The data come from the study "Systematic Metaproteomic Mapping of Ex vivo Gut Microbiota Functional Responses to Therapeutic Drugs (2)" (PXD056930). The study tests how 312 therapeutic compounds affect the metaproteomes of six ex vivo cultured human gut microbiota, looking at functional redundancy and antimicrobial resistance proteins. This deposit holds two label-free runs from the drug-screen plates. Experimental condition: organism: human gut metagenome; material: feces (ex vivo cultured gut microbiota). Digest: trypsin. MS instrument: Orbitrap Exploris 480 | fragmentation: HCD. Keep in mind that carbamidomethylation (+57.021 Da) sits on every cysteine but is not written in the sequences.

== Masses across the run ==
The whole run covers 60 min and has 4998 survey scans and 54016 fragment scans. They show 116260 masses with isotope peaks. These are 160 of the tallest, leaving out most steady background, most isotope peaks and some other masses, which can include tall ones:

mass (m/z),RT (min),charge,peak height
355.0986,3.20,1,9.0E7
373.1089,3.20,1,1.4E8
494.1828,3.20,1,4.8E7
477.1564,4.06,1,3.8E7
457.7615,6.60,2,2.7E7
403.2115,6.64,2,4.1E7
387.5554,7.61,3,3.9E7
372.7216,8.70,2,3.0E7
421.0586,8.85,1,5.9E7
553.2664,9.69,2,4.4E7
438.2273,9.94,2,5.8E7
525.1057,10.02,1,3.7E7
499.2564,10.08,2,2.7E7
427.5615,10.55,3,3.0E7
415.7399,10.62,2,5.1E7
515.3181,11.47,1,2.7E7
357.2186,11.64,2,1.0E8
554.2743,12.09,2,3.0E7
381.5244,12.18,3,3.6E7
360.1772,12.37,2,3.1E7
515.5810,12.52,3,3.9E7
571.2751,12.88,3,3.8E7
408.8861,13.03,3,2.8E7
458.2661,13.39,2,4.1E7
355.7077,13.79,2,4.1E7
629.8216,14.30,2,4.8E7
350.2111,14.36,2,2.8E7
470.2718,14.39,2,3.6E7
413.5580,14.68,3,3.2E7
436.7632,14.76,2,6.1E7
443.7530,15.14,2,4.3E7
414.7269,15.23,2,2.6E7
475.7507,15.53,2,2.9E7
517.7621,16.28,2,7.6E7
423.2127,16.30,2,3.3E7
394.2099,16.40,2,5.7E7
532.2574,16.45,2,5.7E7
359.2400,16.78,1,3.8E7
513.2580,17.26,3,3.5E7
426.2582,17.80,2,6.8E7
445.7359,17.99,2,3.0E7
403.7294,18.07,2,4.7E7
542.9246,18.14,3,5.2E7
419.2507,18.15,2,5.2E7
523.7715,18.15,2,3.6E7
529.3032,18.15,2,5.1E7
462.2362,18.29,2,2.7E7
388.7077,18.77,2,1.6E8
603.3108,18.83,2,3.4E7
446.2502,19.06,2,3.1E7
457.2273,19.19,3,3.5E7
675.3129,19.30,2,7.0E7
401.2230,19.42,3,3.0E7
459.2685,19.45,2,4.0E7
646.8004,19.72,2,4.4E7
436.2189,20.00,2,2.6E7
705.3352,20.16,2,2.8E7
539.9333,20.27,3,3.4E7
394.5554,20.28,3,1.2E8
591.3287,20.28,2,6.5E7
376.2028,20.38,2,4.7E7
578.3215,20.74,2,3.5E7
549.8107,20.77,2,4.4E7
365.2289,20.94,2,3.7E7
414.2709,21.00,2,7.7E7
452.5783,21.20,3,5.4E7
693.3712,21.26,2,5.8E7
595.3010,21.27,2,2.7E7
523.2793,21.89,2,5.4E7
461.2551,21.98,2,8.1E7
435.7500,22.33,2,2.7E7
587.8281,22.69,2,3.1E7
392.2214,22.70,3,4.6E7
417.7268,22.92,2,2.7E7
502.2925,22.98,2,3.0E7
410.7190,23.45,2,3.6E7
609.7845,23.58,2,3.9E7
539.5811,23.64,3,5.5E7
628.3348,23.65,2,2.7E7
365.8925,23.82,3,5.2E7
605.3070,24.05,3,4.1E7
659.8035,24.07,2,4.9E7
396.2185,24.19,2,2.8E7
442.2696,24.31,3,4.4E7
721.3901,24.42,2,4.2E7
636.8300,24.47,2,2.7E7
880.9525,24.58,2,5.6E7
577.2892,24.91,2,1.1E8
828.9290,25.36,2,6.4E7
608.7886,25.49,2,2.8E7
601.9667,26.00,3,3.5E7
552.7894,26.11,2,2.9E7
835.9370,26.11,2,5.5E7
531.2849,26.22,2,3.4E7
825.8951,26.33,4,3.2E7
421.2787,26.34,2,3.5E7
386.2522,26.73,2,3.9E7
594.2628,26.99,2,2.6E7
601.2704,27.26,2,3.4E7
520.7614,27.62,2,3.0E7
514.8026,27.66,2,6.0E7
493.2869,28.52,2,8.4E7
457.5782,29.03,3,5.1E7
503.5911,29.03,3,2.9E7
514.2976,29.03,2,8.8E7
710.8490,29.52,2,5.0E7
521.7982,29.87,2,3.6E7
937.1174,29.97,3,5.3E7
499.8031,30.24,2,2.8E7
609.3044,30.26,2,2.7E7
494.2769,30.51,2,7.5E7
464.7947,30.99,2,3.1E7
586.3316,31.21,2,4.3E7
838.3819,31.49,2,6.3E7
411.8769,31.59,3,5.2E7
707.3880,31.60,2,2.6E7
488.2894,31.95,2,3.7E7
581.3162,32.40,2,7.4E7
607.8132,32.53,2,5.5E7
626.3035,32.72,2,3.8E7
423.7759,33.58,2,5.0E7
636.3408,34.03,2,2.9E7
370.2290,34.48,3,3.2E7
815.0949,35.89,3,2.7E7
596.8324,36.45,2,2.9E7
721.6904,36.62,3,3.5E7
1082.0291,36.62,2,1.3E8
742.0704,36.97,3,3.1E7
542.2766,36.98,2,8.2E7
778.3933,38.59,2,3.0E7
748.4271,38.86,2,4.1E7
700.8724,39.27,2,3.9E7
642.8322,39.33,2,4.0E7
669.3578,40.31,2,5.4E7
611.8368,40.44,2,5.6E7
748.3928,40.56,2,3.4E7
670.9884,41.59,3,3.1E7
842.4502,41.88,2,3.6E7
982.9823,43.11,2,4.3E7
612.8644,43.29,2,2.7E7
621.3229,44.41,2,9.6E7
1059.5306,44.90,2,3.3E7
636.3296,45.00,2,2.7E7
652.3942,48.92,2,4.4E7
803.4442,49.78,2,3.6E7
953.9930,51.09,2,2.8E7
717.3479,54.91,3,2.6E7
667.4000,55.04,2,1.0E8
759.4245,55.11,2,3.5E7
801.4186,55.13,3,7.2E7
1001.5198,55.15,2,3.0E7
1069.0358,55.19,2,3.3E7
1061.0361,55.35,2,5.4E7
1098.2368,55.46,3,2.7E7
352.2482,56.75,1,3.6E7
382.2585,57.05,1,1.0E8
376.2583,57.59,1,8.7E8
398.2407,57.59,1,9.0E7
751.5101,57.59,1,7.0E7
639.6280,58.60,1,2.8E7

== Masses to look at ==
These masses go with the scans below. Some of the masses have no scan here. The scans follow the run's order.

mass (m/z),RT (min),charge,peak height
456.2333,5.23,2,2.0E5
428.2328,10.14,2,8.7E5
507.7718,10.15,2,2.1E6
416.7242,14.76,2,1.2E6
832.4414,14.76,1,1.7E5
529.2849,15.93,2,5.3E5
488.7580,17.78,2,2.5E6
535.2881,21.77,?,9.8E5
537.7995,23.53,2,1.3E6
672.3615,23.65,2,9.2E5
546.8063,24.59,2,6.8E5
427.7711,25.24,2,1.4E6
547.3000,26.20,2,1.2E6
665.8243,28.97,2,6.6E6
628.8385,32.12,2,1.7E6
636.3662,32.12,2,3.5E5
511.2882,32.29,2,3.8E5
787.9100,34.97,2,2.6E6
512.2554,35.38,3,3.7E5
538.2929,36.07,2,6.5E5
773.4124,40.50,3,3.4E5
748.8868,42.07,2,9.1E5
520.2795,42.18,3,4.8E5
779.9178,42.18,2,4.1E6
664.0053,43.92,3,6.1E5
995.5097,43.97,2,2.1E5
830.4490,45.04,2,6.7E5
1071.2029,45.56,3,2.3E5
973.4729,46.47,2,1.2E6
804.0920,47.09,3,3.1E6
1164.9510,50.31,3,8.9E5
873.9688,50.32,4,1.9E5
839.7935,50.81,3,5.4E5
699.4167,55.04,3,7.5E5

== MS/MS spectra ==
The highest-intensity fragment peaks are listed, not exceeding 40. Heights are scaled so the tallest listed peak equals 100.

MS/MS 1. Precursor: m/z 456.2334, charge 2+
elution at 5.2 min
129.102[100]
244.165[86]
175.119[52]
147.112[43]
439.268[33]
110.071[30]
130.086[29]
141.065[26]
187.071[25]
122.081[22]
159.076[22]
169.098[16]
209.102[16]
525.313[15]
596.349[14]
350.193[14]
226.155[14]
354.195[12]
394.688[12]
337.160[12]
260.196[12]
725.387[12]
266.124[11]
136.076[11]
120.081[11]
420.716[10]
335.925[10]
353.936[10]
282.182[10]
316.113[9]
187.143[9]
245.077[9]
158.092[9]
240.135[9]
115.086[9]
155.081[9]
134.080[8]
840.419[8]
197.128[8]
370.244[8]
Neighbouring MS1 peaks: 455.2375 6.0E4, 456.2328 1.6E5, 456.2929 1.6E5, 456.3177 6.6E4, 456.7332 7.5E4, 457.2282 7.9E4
Potential peptides:
1) ADEAHQLK: 99%
Fragment annotation: H immonium 110.071; y1-H2O 129.102; y1-NH3 130.086; y1 147.112; a2 159.076; b2 187.071; y2 260.196; b3 316.113; int. AHQ 337.160; y6-H2O^2 354.195; y3-H2O 370.244; y7^2 420.716; y4 525.313; y5 596.349; y6 725.387; y7 840.419

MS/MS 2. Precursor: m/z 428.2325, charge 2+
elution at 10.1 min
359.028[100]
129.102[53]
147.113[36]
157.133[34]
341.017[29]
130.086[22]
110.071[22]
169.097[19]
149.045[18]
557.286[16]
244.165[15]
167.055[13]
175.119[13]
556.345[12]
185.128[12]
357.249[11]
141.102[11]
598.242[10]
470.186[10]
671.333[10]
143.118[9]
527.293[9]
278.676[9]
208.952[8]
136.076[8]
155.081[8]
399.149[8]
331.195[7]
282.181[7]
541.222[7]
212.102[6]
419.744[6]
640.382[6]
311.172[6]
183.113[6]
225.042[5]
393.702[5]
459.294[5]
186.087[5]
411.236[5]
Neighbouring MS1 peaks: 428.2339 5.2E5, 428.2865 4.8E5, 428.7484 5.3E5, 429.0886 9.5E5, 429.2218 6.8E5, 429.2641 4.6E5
Potential peptides:
1) ALNPESPK: 99%
Fragment annotation: y1-H2O 129.102; y1-NH3 130.086; y1 147.113; a2 157.133; b2 185.128; y2 244.165; y3 331.195; y5 557.286; y6 671.333

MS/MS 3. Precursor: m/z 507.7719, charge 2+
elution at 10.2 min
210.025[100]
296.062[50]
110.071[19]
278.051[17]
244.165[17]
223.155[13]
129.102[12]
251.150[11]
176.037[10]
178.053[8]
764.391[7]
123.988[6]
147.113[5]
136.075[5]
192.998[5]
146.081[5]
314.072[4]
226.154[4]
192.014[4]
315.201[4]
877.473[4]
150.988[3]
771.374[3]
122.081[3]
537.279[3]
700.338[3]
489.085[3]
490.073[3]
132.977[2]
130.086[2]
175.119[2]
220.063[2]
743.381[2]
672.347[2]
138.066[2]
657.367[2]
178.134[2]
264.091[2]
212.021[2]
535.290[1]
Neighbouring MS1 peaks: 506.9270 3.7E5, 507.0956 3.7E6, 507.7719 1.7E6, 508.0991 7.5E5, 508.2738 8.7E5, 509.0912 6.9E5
Potential peptides:
1) HLTQGYAPK: 99%
Fragment annotation: H immonium 110.071; y1-H2O 129.102; y1-NH3 130.086; Y immonium 136.075; y1 147.113; a2 223.155; y2-H2O 226.154; y2 244.165; b2 251.150; y3 315.201; y5 535.290; b5 537.279; a6 672.347; b6 700.338; a7 743.381; y7 764.391; b7 771.374; y8 877.473

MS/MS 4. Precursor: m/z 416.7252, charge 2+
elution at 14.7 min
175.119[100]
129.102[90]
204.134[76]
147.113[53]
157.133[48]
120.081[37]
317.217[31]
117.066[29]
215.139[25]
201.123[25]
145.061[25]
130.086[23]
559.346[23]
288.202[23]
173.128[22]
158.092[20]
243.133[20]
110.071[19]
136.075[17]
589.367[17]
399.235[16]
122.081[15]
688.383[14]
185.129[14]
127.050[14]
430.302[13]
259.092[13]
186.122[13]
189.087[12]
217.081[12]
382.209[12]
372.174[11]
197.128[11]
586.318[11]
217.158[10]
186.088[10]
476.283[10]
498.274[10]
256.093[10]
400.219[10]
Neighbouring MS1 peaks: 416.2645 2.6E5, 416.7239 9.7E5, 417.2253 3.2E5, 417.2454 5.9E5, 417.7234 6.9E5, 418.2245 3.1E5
Potential peptides:
1) GSEELIGK: 98%
Fragment annotation: a2 117.066; b2-H2O 127.050; y1-H2O 129.102; y1-NH3 130.086; b2 145.061; y1 147.113; y2-H2O 186.122; y2 204.134; b3-H2O 256.093; y3 317.217; int. EEL 372.174; y4 430.302; y5 559.346; y6 688.383

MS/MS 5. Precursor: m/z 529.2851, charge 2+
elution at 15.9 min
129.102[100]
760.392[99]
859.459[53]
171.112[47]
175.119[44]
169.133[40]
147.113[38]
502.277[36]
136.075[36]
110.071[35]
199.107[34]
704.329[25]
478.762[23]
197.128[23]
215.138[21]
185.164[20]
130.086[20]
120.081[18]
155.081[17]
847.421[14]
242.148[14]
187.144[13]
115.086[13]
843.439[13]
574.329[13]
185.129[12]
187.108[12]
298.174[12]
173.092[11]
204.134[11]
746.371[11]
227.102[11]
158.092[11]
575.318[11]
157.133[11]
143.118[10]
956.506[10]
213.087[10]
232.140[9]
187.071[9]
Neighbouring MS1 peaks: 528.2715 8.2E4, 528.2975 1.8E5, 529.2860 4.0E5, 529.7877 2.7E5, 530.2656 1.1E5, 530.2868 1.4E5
Potential peptides:
1) TPVGEQTLGR: 99%
Fragment annotation: y1-NH3 158.092; a2 171.112; y1 175.119; b2 199.107; y2 232.140; b3 298.174; y9^2 478.762; y5 574.329; y7 760.392; y8 859.459; y9 956.506

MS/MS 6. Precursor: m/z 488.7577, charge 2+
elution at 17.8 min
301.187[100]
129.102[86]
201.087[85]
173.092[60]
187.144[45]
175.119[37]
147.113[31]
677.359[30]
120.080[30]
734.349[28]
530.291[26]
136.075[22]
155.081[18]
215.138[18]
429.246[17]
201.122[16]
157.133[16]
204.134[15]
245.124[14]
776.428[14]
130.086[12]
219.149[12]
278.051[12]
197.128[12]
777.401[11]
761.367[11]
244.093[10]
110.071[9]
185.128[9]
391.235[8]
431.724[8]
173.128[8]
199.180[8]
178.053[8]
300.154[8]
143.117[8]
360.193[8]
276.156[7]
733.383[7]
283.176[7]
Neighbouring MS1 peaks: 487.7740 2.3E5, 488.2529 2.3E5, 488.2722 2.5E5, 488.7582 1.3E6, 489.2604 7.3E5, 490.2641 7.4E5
Potential peptides:
1) AEVFTGAPGK: 99%
Fragment annotation: F immonium 120.080; y1-H2O 129.102; y1-NH3 130.086; y1 147.113; int. PG 155.081; a2 173.092; b2 201.087; y2 204.134; y3-H2O 283.176; b3 300.154; y3 301.187; y5 429.246; y6 530.291; y7 677.359; y8 776.428

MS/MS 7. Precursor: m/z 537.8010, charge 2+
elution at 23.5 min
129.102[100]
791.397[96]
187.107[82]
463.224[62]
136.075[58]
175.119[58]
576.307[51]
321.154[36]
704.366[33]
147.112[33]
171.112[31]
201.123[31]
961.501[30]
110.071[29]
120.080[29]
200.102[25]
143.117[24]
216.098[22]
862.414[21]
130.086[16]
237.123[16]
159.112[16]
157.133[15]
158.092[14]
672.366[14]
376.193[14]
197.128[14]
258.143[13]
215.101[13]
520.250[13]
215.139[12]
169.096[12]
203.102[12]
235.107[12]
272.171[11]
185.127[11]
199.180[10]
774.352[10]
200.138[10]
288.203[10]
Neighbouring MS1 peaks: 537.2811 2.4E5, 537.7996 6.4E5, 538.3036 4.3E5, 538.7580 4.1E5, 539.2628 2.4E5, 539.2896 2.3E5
Potential peptides:
1) LGISQISGGSR: 99%
Fragment annotation: a2 143.117; y1-NH3 158.092; b2 171.112; y1 175.119; int. GIS 258.143; y4 376.193; y5 463.224; y6 576.307; y7 704.366; y8 791.397; y10 961.501

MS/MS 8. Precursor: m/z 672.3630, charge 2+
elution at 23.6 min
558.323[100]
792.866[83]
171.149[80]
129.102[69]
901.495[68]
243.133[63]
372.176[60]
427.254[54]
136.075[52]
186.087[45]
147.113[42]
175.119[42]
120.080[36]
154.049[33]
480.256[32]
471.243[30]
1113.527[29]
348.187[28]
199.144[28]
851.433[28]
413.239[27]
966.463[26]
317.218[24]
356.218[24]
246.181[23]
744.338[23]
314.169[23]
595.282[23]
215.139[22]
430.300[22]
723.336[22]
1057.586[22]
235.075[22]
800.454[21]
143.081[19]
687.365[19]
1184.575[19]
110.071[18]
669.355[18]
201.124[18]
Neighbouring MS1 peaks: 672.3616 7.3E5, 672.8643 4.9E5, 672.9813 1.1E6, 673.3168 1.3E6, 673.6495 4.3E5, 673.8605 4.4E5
Potential peptides:
1) ANTGVTLEPINSK: 99%
Fragment annotation: y1-H2O 129.102; y1 147.113; b2 186.087; y3 348.187; y5 558.323; y6-H2O 669.355; y6 687.365; y7 800.454; y8 901.495; y10 1057.586

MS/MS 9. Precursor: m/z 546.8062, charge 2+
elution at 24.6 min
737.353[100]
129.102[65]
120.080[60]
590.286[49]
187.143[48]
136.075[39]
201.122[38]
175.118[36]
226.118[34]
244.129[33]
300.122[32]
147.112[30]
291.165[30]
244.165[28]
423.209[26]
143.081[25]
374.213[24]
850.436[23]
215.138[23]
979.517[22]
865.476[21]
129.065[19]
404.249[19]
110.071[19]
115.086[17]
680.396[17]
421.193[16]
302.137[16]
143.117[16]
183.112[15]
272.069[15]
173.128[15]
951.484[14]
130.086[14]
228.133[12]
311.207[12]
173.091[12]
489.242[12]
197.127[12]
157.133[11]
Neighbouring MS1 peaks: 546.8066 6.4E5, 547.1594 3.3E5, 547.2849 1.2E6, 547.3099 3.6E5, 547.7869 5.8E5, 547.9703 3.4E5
Potential peptides:
1) INGQYLIGSK: 99%
Fragment annotation: y1-H2O 129.102; y1-NH3 130.086; Y immonium 136.075; y1 147.112; b2 228.133; y3 291.165; y4 404.249; y6 680.396; y8 865.476; y9 979.517

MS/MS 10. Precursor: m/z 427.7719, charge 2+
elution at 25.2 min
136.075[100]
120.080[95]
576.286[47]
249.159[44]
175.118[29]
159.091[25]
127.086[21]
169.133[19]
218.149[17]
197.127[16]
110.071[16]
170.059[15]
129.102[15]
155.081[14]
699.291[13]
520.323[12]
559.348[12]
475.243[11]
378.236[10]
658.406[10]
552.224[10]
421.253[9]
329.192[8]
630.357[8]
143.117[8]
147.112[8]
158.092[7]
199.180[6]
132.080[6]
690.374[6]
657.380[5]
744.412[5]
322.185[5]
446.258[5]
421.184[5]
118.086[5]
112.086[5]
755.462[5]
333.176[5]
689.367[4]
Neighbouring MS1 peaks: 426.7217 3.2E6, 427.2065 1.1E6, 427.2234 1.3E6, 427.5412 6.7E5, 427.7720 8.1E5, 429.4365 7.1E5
Potential peptides:
1) VPVILDAK: 98%
Fragment annotation: y1-H2O 129.102; y1 147.112; a2 169.133; b2 197.127; y2 218.149; y3 333.176; y7^2 378.236; y4 446.258; y6 658.406; y7 755.462
Probably mixed in: FGTDDSHVVFR, charge 3, m/z 427.21; its peaks: y1 175.118; y2 322.185; y3 421.253; y4 520.323; y5 657.380; y6 744.412

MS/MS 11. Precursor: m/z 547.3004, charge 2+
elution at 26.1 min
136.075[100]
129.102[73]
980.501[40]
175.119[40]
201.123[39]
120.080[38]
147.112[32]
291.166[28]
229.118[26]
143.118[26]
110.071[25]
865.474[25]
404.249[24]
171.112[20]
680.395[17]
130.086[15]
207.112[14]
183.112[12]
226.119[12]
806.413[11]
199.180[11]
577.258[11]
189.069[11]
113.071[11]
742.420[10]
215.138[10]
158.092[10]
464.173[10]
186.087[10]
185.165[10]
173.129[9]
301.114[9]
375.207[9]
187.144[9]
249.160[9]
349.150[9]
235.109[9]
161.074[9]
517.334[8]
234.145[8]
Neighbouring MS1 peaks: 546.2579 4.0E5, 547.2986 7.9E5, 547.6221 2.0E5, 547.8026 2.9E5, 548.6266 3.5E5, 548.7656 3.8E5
Against scan 9, this peptide measures about 0.99 Da heavier. Shared peaks include that scan's y1, y3, y4, y6 and y8. Moved by the same mass: scan 9's b2 to 229.118, y9 to 980.501.
Potential peptides:
1) IN[+0.9840]GQYLIGSK: 99%
Fragment annotation: y1-H2O 129.102; y1-NH3 130.086; Y immonium 136.075; int. IG-CO 143.118; y1 147.112; int. GQ-CO 158.092; int. IG 171.112; int. GQ 186.087; a2 201.123; b2 229.118; y2 234.145; y3 291.166; int. N[+0.9840]GQ 301.114; int. GQY 349.150; y4 404.249; int. N[+0.9840]GQY 464.173; y5 517.334; b5 577.258; y6 680.395; y8 865.474; y9 980.501

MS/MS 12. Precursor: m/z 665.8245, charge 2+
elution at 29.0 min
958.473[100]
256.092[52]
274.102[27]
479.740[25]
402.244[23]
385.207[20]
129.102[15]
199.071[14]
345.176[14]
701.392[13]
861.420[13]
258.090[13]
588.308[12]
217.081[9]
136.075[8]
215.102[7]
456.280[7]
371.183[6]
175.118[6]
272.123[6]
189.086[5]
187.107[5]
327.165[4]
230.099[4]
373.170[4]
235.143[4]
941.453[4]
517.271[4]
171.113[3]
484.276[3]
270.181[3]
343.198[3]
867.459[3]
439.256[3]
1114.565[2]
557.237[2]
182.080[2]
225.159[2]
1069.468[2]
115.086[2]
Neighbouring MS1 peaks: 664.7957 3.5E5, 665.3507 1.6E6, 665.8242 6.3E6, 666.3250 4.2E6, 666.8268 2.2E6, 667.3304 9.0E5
Potential peptides:
1) DTGVPCIADGGIR: 99%
Fragment annotation: int. GI 171.113; y1 175.118; a2 189.086; b2-H2O 199.071; b2 217.081; b3-H2O 256.092; int. PC 258.090; b3 274.102; a4 345.176; b4 373.170; y4 402.244; y9^2 479.740; y5 517.271; int. PCIAD 557.237; y6 588.308; y7 701.392; y8 861.420; y9-NH3 941.453; y9 958.473; y11 1114.565

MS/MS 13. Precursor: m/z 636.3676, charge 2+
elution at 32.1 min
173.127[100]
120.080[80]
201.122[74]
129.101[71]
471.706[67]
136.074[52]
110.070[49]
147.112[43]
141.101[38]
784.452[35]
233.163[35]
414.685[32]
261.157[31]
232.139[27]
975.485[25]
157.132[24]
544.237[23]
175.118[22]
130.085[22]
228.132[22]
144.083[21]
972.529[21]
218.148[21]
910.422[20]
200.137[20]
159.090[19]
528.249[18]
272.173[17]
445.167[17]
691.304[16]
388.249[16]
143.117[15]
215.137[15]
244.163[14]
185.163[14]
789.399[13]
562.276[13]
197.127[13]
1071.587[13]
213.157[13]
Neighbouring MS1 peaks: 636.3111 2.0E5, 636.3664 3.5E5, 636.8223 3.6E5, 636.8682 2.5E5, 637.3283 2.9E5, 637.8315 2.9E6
Potential peptides:
1) SIVSTPLADAVAK: 99%
Fragment annotation: y1-H2O 129.101; y1-NH3 130.085; y1 147.112; a2 173.127; y2-H2O 200.137; b2 201.122; y2 218.148; y4 388.249; y8 784.452; y10 972.529; y11 1071.587

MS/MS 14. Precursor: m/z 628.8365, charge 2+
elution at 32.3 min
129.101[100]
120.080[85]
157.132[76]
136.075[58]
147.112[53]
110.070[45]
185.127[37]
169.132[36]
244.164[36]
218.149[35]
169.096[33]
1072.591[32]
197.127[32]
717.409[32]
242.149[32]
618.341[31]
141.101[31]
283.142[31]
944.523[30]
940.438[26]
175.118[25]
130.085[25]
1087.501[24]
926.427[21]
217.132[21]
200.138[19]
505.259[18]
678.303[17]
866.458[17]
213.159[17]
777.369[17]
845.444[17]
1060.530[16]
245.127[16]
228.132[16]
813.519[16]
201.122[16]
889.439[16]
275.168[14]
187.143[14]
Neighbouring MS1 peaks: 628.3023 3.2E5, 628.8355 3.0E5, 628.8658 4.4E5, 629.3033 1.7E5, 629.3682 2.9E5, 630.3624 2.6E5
Potential peptides:
1) PVGHTGTEFIAK: 90%
Fragment annotation: H immonium 110.070; F immonium 120.080; y1-H2O 129.101; y1-NH3 130.085; y1 147.112; a2 169.132; b2 197.127; y2-H2O 200.138; y2-NH3 201.122; y2 218.149; y8 866.458; b9 926.427; y10 1060.530

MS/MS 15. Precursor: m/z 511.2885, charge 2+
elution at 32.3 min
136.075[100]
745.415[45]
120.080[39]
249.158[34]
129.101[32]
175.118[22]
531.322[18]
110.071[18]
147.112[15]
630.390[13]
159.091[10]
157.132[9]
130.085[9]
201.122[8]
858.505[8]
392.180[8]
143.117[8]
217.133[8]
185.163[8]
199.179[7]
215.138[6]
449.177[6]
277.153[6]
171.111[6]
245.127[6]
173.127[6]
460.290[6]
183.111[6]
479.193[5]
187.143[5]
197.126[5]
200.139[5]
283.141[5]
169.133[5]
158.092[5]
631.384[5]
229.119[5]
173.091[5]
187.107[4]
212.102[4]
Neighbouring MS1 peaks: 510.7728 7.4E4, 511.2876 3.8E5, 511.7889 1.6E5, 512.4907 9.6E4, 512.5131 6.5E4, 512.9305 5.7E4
Potential peptides:
1) YLDVAATLR: 99%
Fragment annotation: Y immonium 136.075; int. VA-CO 143.117; y1-NH3 158.092; int. VA 171.111; int. AT 173.091; y1 175.118; int. TL-CO 187.143; int. TL-H2O 197.126; int. LD-CO 201.122; int. TL 215.138; int. LD 229.119; a2 249.158; b2 277.153; b3 392.180; y4 460.290; y5 531.322; y6 630.390; y7 745.415; y8 858.505

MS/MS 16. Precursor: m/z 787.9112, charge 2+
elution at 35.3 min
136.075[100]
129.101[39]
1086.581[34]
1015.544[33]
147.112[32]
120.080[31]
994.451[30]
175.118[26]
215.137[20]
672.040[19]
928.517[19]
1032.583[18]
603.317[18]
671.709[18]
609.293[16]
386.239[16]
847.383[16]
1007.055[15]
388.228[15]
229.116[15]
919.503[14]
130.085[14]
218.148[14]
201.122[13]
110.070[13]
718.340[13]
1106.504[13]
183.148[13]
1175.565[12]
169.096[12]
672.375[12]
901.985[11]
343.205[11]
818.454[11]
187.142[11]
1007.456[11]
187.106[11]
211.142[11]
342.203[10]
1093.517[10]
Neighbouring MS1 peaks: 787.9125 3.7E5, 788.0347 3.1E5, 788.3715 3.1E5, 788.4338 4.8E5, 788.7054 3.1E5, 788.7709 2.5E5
Potential peptides:
1) IDLM[+15.9949]ASGQELIVNR: 99%
Fragment annotation: y1 175.118; a2 201.122; b2 229.116; b3 342.203; y3 388.228; y8 928.517; y9 1015.544; y10 1086.581

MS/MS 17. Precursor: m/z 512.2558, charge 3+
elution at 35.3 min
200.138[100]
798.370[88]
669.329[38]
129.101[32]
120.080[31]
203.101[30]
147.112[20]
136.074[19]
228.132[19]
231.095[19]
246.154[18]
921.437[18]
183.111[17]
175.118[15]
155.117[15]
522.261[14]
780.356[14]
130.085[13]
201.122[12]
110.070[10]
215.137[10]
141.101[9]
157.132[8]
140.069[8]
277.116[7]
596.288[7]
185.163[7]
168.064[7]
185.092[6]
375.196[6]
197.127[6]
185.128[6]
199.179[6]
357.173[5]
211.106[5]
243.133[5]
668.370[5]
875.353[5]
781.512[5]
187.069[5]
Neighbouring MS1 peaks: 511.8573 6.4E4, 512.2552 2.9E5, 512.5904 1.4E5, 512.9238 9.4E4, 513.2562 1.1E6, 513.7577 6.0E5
Potential peptides:
1) TEIADAEHFGFAVK: 75%
2) something else: 25%
Fragment annotation: H immonium 110.070; F immonium 120.080; y1-H2O 129.101; y1-NH3 130.085; y1 147.112; a2 203.101; b2 231.095; y11^2 596.288; y6 668.370

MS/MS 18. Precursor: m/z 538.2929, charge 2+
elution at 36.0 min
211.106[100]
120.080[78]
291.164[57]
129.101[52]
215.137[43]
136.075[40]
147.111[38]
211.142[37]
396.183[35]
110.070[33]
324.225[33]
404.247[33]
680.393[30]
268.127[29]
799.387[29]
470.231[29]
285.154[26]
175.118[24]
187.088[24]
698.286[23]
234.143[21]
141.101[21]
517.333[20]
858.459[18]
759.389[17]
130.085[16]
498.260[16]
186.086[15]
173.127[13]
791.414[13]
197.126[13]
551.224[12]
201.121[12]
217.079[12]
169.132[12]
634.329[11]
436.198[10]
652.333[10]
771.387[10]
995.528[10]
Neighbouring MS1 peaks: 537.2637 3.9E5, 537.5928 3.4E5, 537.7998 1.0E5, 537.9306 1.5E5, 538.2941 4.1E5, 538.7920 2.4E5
Against scan 9, the neutral mass is about 17.03 Da lighter. Shared peaks include scan 9's y1, y3, y4 and y6. Shifted by that mass: that scan's b2 to 211.106.
Potential peptides:
1) IN[-17.0265]GQYLIGSK: 65%
2) INGQ[-17.0265]YLIGSK: 5%
3) something else: 30%
The fragments leave the site open.
Fragment annotation for the leading candidate: y1-H2O 129.101; y1-NH3 130.085; Y immonium 136.075; y1 147.111; b2 211.106; y2 234.143; b3 268.127; y3 291.164; b4 396.183; y4 404.247; y5 517.333; y6 680.393

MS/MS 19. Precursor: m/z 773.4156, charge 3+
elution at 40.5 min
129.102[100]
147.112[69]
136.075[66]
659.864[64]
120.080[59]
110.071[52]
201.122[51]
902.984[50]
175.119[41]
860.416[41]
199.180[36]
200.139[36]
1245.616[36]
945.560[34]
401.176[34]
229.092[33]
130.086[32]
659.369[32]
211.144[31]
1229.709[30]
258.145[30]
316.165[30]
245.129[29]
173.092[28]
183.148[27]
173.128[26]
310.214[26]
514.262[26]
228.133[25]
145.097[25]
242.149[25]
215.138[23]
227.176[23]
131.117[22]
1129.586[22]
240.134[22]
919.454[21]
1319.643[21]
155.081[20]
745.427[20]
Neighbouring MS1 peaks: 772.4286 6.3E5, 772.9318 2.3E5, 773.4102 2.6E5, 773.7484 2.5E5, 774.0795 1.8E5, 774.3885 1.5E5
Potential peptides:
1) ATNNIPLVLHGGTGIPDEMIQK: 90%
Fragment annotation: H immonium 110.071; y1-H2O 129.102; y1-NH3 130.086; a2 145.097; y1 147.112; b2-H2O 155.081; b2 173.092; y2-NH3 258.145; int. PLV 310.214; b4 401.176; b5 514.262; y7 860.416; y17^2 902.984; y12 1245.616

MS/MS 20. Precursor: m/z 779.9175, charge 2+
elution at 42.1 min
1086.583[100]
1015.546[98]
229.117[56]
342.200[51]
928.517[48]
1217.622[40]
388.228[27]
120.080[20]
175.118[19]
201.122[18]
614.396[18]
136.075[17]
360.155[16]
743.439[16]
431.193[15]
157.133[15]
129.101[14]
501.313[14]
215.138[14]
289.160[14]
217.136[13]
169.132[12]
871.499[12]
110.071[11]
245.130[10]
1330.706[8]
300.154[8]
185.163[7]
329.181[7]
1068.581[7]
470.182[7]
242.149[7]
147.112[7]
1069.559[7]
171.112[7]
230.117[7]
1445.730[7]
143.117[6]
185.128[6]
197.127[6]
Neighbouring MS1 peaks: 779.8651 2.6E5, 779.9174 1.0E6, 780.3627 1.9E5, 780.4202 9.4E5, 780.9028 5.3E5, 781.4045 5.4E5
Compared with scan 16, the neutral mass is about 15.99 Da lighter. The peaks in common include that scan's b2, b3, y1, y3, y8, y9 and y10.
Potential peptides:
1) IDLMASGQELIVNR: 99%
Fragment annotation: y1 175.118; a2 201.122; int. LM-CO 217.136; b2 229.117; int. LM 245.130; y2 289.160; b3 342.200; int. DLM 360.155; y3 388.228; int. DLMA 431.193; y4 501.313; y5 614.396; y6 743.439; y7 871.499; y8 928.517; y9 1015.546; y10-H2O 1068.581; y10-NH3 1069.559; y10 1086.583; y11 1217.622; y12 1330.706; y13 1445.730

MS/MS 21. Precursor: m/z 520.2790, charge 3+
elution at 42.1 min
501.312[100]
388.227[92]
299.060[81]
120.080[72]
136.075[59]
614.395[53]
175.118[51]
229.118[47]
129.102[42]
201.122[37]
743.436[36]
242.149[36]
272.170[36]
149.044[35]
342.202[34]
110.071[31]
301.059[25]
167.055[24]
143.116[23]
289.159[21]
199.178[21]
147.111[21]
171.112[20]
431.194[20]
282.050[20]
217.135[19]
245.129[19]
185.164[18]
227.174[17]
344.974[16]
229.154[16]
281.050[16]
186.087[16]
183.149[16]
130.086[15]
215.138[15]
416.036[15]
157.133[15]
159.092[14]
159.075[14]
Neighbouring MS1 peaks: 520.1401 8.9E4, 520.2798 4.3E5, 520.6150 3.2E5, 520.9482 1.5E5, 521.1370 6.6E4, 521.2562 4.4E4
The same neutral mass as scan 20, at another charge and at about the same time. The peaks in common include scan 20's b2, b3, y1, y2, y3, y4, y5 and y6.
Potential peptides:
1) IDLMASGQELIVNR: 99%
Fragment annotation: y1 175.118; a2 201.122; b2 229.118; y2 289.159; b3 342.202; y3 388.227; int. DLMA 431.194; y4 501.312; y5 614.395; y6 743.436

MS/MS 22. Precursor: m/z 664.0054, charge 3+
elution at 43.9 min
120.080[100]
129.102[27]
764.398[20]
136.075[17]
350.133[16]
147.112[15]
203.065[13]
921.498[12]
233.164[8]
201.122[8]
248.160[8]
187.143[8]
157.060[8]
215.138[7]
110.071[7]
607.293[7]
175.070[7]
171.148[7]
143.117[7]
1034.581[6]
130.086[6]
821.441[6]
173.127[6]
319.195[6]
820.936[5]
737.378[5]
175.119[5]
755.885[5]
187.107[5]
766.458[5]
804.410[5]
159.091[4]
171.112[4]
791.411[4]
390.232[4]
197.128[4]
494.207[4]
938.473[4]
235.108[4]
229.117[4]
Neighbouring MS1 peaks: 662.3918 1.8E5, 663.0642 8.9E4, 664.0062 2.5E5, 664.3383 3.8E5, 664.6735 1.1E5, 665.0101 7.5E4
Potential peptides:
1) SDFLGGQNHIALFAEAATK: 99%
Fragment annotation: H immonium 110.071; F immonium 120.080; y1-H2O 129.102; y1-NH3 130.086; int. LG-CO 143.117; y1 147.112; int. LG 171.112; a2 175.070; y4-NH3^2 187.107; b2 203.065; y2 248.160; y3 319.195; b3 350.133; y4 390.232; y7 737.378; y15-NH3^2 755.885; y15^2 764.398; y16^2 820.936; y16^2 isotope 821.441; y9 921.498; y10 1034.581

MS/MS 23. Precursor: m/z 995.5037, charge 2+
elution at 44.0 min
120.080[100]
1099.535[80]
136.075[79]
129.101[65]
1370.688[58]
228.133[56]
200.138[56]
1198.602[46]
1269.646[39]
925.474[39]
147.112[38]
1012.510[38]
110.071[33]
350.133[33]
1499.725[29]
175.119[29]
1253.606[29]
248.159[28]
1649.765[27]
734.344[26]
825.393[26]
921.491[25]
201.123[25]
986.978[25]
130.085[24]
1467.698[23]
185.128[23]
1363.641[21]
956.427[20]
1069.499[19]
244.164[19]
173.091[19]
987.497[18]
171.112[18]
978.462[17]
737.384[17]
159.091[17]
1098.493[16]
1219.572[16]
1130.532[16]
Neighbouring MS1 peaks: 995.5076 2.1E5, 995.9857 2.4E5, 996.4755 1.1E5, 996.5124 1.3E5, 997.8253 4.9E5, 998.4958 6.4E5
The same neutral mass as scan 22, in a different charge state and at about the same time. Shared peaks include scan 22's b3, y1, y2, y7 and y9.
Potential peptides:
1) SDFLGGQNHIALFAEAATK: 90%
Fragment annotation: H immonium 110.071; F immonium 120.080; y1-H2O 129.101; y1-NH3 130.085; y1 147.112; int. LGG 228.133; y2 248.159; b3 350.133; y7 737.384; y9 921.491; b9 956.427; precursor-NH3^2 986.978; b10 1069.499; b12 1253.606

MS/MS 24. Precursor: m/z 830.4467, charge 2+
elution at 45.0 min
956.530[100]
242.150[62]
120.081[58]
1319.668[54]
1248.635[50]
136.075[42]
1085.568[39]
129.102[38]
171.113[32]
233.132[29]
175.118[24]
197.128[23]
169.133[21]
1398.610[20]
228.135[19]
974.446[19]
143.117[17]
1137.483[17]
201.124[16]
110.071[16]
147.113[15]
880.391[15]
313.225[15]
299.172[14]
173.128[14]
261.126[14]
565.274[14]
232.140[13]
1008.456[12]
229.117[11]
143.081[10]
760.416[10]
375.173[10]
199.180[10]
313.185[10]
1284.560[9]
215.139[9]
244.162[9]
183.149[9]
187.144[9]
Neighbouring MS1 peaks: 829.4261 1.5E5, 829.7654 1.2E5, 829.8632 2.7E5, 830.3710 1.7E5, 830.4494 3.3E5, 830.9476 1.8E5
Potential peptides:
1) LGAVAYEPVWAIGTGR: 99%
Fragment annotation: Y immonium 136.075; a2 143.117; int. PV-CO 169.133; b2 171.113; y1 175.118; int. PV 197.128; int. GAV 228.135; y2 232.140; b3 242.150; int. GAVA 299.172; y7 760.416; y9 956.530; y10 1085.568; y11 1248.635; y12 1319.668

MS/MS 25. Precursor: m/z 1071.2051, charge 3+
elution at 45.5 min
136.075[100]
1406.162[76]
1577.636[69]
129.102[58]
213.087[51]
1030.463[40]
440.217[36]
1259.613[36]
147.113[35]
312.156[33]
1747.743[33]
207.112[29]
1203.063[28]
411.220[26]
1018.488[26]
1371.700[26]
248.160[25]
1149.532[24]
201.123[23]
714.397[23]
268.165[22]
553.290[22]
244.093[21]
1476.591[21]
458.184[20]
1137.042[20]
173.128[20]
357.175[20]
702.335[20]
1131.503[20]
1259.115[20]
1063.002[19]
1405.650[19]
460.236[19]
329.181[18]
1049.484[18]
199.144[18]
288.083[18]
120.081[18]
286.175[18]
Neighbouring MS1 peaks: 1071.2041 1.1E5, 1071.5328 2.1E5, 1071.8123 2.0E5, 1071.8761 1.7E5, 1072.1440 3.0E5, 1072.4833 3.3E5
Potential peptides:
1) AAPDVQLLMNDSQNDQSKQNDQIDVLLAK: 60%
2) something else: 40%
Fragment annotation: y1-H2O 129.102; y1 147.113; y2-NH3 201.123; y20^2 1137.042; y22^2 1259.115; y22^2 isotope 1259.613

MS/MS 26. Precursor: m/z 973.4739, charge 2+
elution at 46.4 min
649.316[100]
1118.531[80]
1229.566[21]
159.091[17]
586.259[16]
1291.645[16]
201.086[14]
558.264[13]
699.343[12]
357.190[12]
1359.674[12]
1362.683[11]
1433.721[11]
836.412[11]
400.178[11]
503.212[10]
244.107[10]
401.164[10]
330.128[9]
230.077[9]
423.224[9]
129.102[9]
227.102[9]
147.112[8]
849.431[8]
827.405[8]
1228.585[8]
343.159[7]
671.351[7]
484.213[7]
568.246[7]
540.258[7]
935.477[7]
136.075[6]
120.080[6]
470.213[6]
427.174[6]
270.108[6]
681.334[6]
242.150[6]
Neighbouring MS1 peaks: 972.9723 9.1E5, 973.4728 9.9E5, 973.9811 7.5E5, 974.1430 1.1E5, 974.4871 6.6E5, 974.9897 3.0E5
Potential peptides:
1) GGDLGWLQPGDTVPEFEK picked at isotope +1: 99%
Fragment annotation: F immonium 120.080; y1-H2O 129.102; y1 147.112; W immonium 159.091; int. PE 227.102; b3 230.077; int. LQ 242.150; int. GW 244.107; int. PGD 270.108; b4 343.159; int. LGW 357.190; b5 400.178; y3 423.224; int. PEFE 503.212; a6 558.264; b6-H2O 568.246; b6 586.259; y5 649.316; a7 671.351; b7-H2O 681.334; b7 699.343; b8 827.405; y7 849.431; y10 1118.531; y11-H2O 1228.585; y11-NH3 1229.566; y12 1359.674

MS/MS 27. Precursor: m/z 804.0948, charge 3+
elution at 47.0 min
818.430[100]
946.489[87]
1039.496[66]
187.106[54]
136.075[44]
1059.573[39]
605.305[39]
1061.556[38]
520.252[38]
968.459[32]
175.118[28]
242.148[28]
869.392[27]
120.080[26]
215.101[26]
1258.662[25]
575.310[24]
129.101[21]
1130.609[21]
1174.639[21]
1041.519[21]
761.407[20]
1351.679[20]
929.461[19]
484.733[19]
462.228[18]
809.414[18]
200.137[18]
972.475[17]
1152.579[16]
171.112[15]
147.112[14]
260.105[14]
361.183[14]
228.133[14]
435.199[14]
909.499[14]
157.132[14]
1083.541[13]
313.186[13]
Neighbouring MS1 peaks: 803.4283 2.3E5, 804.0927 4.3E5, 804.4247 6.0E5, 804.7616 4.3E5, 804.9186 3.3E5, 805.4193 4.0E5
Potential peptides:
1) KDVNPDEAVAIGAAIQGSVLTGER: 99%
Fragment annotation: int. AV 171.112; y1 175.118; int. SV 187.106; int. DV 215.101; int. IQ 242.148; int. AIQ 313.186; y3 361.183; b8^2 435.199; y4 462.228; b9^2 484.733; b10^2 520.252; y5 575.310; b12^2 605.305; y7 761.407; y8 818.430; b8 869.392; y9-NH3 929.461; y9 946.489; b9 968.459; b10 1039.496; y10 1059.573; y11 1130.609; b11 1152.579; y13 1258.662; b14 1351.679

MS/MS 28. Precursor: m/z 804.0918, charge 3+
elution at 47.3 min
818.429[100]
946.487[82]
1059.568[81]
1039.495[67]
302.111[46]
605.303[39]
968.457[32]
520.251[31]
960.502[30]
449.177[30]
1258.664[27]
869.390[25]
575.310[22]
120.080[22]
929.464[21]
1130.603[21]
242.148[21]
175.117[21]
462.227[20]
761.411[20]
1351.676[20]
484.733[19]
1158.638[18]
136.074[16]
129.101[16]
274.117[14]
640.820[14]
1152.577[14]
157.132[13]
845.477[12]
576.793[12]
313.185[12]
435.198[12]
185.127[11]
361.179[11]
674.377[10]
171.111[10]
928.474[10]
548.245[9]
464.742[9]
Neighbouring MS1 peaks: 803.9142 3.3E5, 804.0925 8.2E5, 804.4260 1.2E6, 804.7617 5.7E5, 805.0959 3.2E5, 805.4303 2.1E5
Same precursor as scan 27 and at about the same time. Shared peaks include that scan's y4, y5, y7, y8, y9, y10, y11 and y13.
Potential peptides:
1) KDVNPDEAVAIGAAIQGSVLTGER: 99%
Fragment annotation: int. AI-CO 157.132; int. AV 171.111; y1 175.117; int. AI 185.127; int. IQ 242.148; int. AIQ 313.185; y3 361.179; b8^2 435.198; y4 462.227; y9-H2O^2 464.742; b9^2 484.733; b10^2 520.251; y5 575.310; b11^2 576.793; b12^2 605.303; b13^2 640.820; y6 674.377; y7 761.411; y8 818.429; b8 869.390; y9-H2O 928.474; y9-NH3 929.464; y9 946.487; b9 968.457; b10 1039.495; y10 1059.568; y11 1130.603; b11 1152.577; y13 1258.664; b14 1351.676

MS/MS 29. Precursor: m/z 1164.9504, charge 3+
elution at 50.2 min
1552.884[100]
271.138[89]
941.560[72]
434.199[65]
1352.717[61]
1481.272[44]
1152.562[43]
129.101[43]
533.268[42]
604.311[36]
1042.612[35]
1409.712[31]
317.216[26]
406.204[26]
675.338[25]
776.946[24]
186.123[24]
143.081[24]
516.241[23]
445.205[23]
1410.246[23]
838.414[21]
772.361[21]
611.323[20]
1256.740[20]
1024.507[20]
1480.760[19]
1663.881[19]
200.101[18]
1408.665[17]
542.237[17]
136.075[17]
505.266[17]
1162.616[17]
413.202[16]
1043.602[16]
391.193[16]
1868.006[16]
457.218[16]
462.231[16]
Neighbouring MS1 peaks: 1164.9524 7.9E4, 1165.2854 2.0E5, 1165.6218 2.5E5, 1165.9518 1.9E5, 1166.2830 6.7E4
Potential peptides:
1) AAQYVAANPGQVCPAKWQPGAATLTPSLDLVGKI: 90%
Fragment annotation: Y immonium 136.075; b2 143.081; int. GK 186.123; int. AQ 200.101; b3 271.138; y3 317.216; int. QYV 391.193; a4 406.204; int. PSLD 413.202; b4 434.199; int. CPAK 457.218; int. AQYV 462.231; b5-NH3 516.241; b5 533.268; int. PGQVC 542.237; b6 604.311; int. PAKWQ 611.323; b7 675.338; b8-NH3 772.361; y16^2 776.946; y9 941.560; y10 1042.612; b12-H2O 1152.562; y12 1256.740; y26^2 1352.717; y16 1552.884

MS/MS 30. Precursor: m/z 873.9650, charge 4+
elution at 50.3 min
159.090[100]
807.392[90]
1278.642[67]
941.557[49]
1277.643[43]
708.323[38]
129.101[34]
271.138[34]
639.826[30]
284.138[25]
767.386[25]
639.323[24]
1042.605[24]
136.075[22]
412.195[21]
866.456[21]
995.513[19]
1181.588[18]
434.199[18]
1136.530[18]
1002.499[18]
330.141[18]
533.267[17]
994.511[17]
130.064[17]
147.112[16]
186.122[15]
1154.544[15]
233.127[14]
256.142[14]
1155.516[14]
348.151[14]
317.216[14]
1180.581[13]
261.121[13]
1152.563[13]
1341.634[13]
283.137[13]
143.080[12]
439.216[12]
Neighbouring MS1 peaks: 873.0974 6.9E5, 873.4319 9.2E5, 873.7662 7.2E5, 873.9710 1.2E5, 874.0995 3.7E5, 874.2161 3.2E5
Same neutral mass as scan 29, in a different charge state and at about the same time. Shared peaks include that scan's b2, b3, b4, b5, y3, y9 and y10.
Potential peptides:
1) AAQYVAANPGQVCPAKWQPGAATLTPSLDLVGKI: 60%
2) something else: 40%
Fragment annotation: Y immonium 136.075; b2 143.080; W immonium 159.090; b3 271.138; int. ANP 283.137; y3 317.216; int. WQP 412.195; b4 434.199; b5 533.267; y9 941.557; y10 1042.605; b12-H2O 1152.563
Probably mixed in: VVHGEDAVPYSWPWQVSLQYEK, charge 3, m/z 873.10; its peaks: y1 147.112; y3 439.216; b7 708.323; y6 767.386; b8 807.392; y7 866.456; y8 994.511; b11 1154.544; y9 1180.581; y10 1277.643

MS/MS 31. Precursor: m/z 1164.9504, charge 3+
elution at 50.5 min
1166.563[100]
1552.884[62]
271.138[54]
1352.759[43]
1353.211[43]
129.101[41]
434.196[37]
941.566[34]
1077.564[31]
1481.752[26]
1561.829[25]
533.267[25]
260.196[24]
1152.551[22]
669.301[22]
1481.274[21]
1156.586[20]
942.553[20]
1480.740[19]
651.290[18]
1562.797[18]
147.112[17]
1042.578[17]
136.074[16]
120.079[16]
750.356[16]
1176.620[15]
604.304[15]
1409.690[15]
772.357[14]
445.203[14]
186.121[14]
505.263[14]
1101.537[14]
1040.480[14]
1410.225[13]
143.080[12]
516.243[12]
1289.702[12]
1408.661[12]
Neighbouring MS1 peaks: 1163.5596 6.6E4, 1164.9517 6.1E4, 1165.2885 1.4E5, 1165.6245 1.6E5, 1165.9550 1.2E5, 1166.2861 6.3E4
Same precursor as scan 29 and at about the same time. The peaks in common include that scan's b2, b3, b4, b5, b6, y9 and y16.
Potential peptides:
1) AAQYVAANPGQVCPAKWQPGAATLTPSLDLVGKI: 60%
2) something else: 40%
Fragment annotation: Y immonium 136.074; b2 143.080; y2 260.196; b3 271.138; b4 434.196; b5-NH3 516.243; b5 533.267; b6 604.304; b8-NH3 772.357; y9 941.566; y16 1552.884

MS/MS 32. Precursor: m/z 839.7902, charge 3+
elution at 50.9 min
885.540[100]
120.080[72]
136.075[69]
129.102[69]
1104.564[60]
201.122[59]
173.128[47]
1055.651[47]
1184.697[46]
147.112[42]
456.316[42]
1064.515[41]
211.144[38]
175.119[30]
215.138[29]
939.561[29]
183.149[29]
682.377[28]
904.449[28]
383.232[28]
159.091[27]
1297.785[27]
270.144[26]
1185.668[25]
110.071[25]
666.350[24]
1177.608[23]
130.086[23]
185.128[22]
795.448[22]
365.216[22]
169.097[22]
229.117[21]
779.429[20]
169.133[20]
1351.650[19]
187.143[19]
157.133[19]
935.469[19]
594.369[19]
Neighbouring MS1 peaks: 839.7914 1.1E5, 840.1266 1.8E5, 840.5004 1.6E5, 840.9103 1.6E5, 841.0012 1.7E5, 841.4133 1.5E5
Potential peptides:
1) RQPVLLGTTSIENSELLSSMLTK: 60%
2) something else: 40%
Fragment annotation: y1-H2O 129.102; y1-NH3 130.086; y1 147.112; b5 594.369; y6 666.350; y7 779.429; b22-NH3^2 1177.608

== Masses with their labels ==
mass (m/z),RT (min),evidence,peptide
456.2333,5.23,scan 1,ADEAHQLK
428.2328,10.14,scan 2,ALNPESPK
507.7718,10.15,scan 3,HLTQGYAPK
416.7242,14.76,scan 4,GSEELIGK
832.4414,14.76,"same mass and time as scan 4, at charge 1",GSEELIGK
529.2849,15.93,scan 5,TPVGEQTLGR
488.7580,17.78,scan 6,AEVFTGAPGK
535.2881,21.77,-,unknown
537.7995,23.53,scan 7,LGISQISGGSR
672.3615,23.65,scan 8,ANTGVTLEPINSK
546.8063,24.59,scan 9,INGQYLIGSK
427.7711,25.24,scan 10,VPVILDAK
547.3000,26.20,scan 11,IN[+0.9840]GQYLIGSK
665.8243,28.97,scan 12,DTGVPCIADGGIR
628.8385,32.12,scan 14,PVGHTGTEFIAK
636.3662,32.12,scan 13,SIVSTPLADAVAK
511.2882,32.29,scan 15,YLDVAATLR
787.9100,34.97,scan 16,IDLM[+15.9949]ASGQELIVNR
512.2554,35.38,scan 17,TEIADAEHFGFAVK (uncertain)
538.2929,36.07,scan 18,IN[-17.0265]GQYLIGSK (uncertain)
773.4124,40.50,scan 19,ATNNIPLVLHGGTGIPDEMIQK
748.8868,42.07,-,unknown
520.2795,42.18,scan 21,IDLMASGQELIVNR
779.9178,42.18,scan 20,IDLMASGQELIVNR
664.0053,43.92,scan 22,SDFLGGQNHIALFAEAATK
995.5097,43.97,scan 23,SDFLGGQNHIALFAEAATK
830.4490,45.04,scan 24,LGAVAYEPVWAIGTGR
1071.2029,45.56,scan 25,AAPDVQLLMNDSQNDQSKQNDQIDVLLAK (uncertain)
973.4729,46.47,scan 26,GGDLGWLQPGDTVPEFEK picked at isotope +1
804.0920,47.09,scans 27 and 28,KDVNPDEAVAIGAAIQGSVLTGER
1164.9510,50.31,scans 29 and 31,AAQYVAANPGQVCPAKWQPGAATLTPSLDLVGKI
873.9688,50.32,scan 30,AAQYVAANPGQVCPAKWQPGAATLTPSLDLVGKI (uncertain)
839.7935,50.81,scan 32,RQPVLLGTTSIENSELLSSMLTK (uncertain)
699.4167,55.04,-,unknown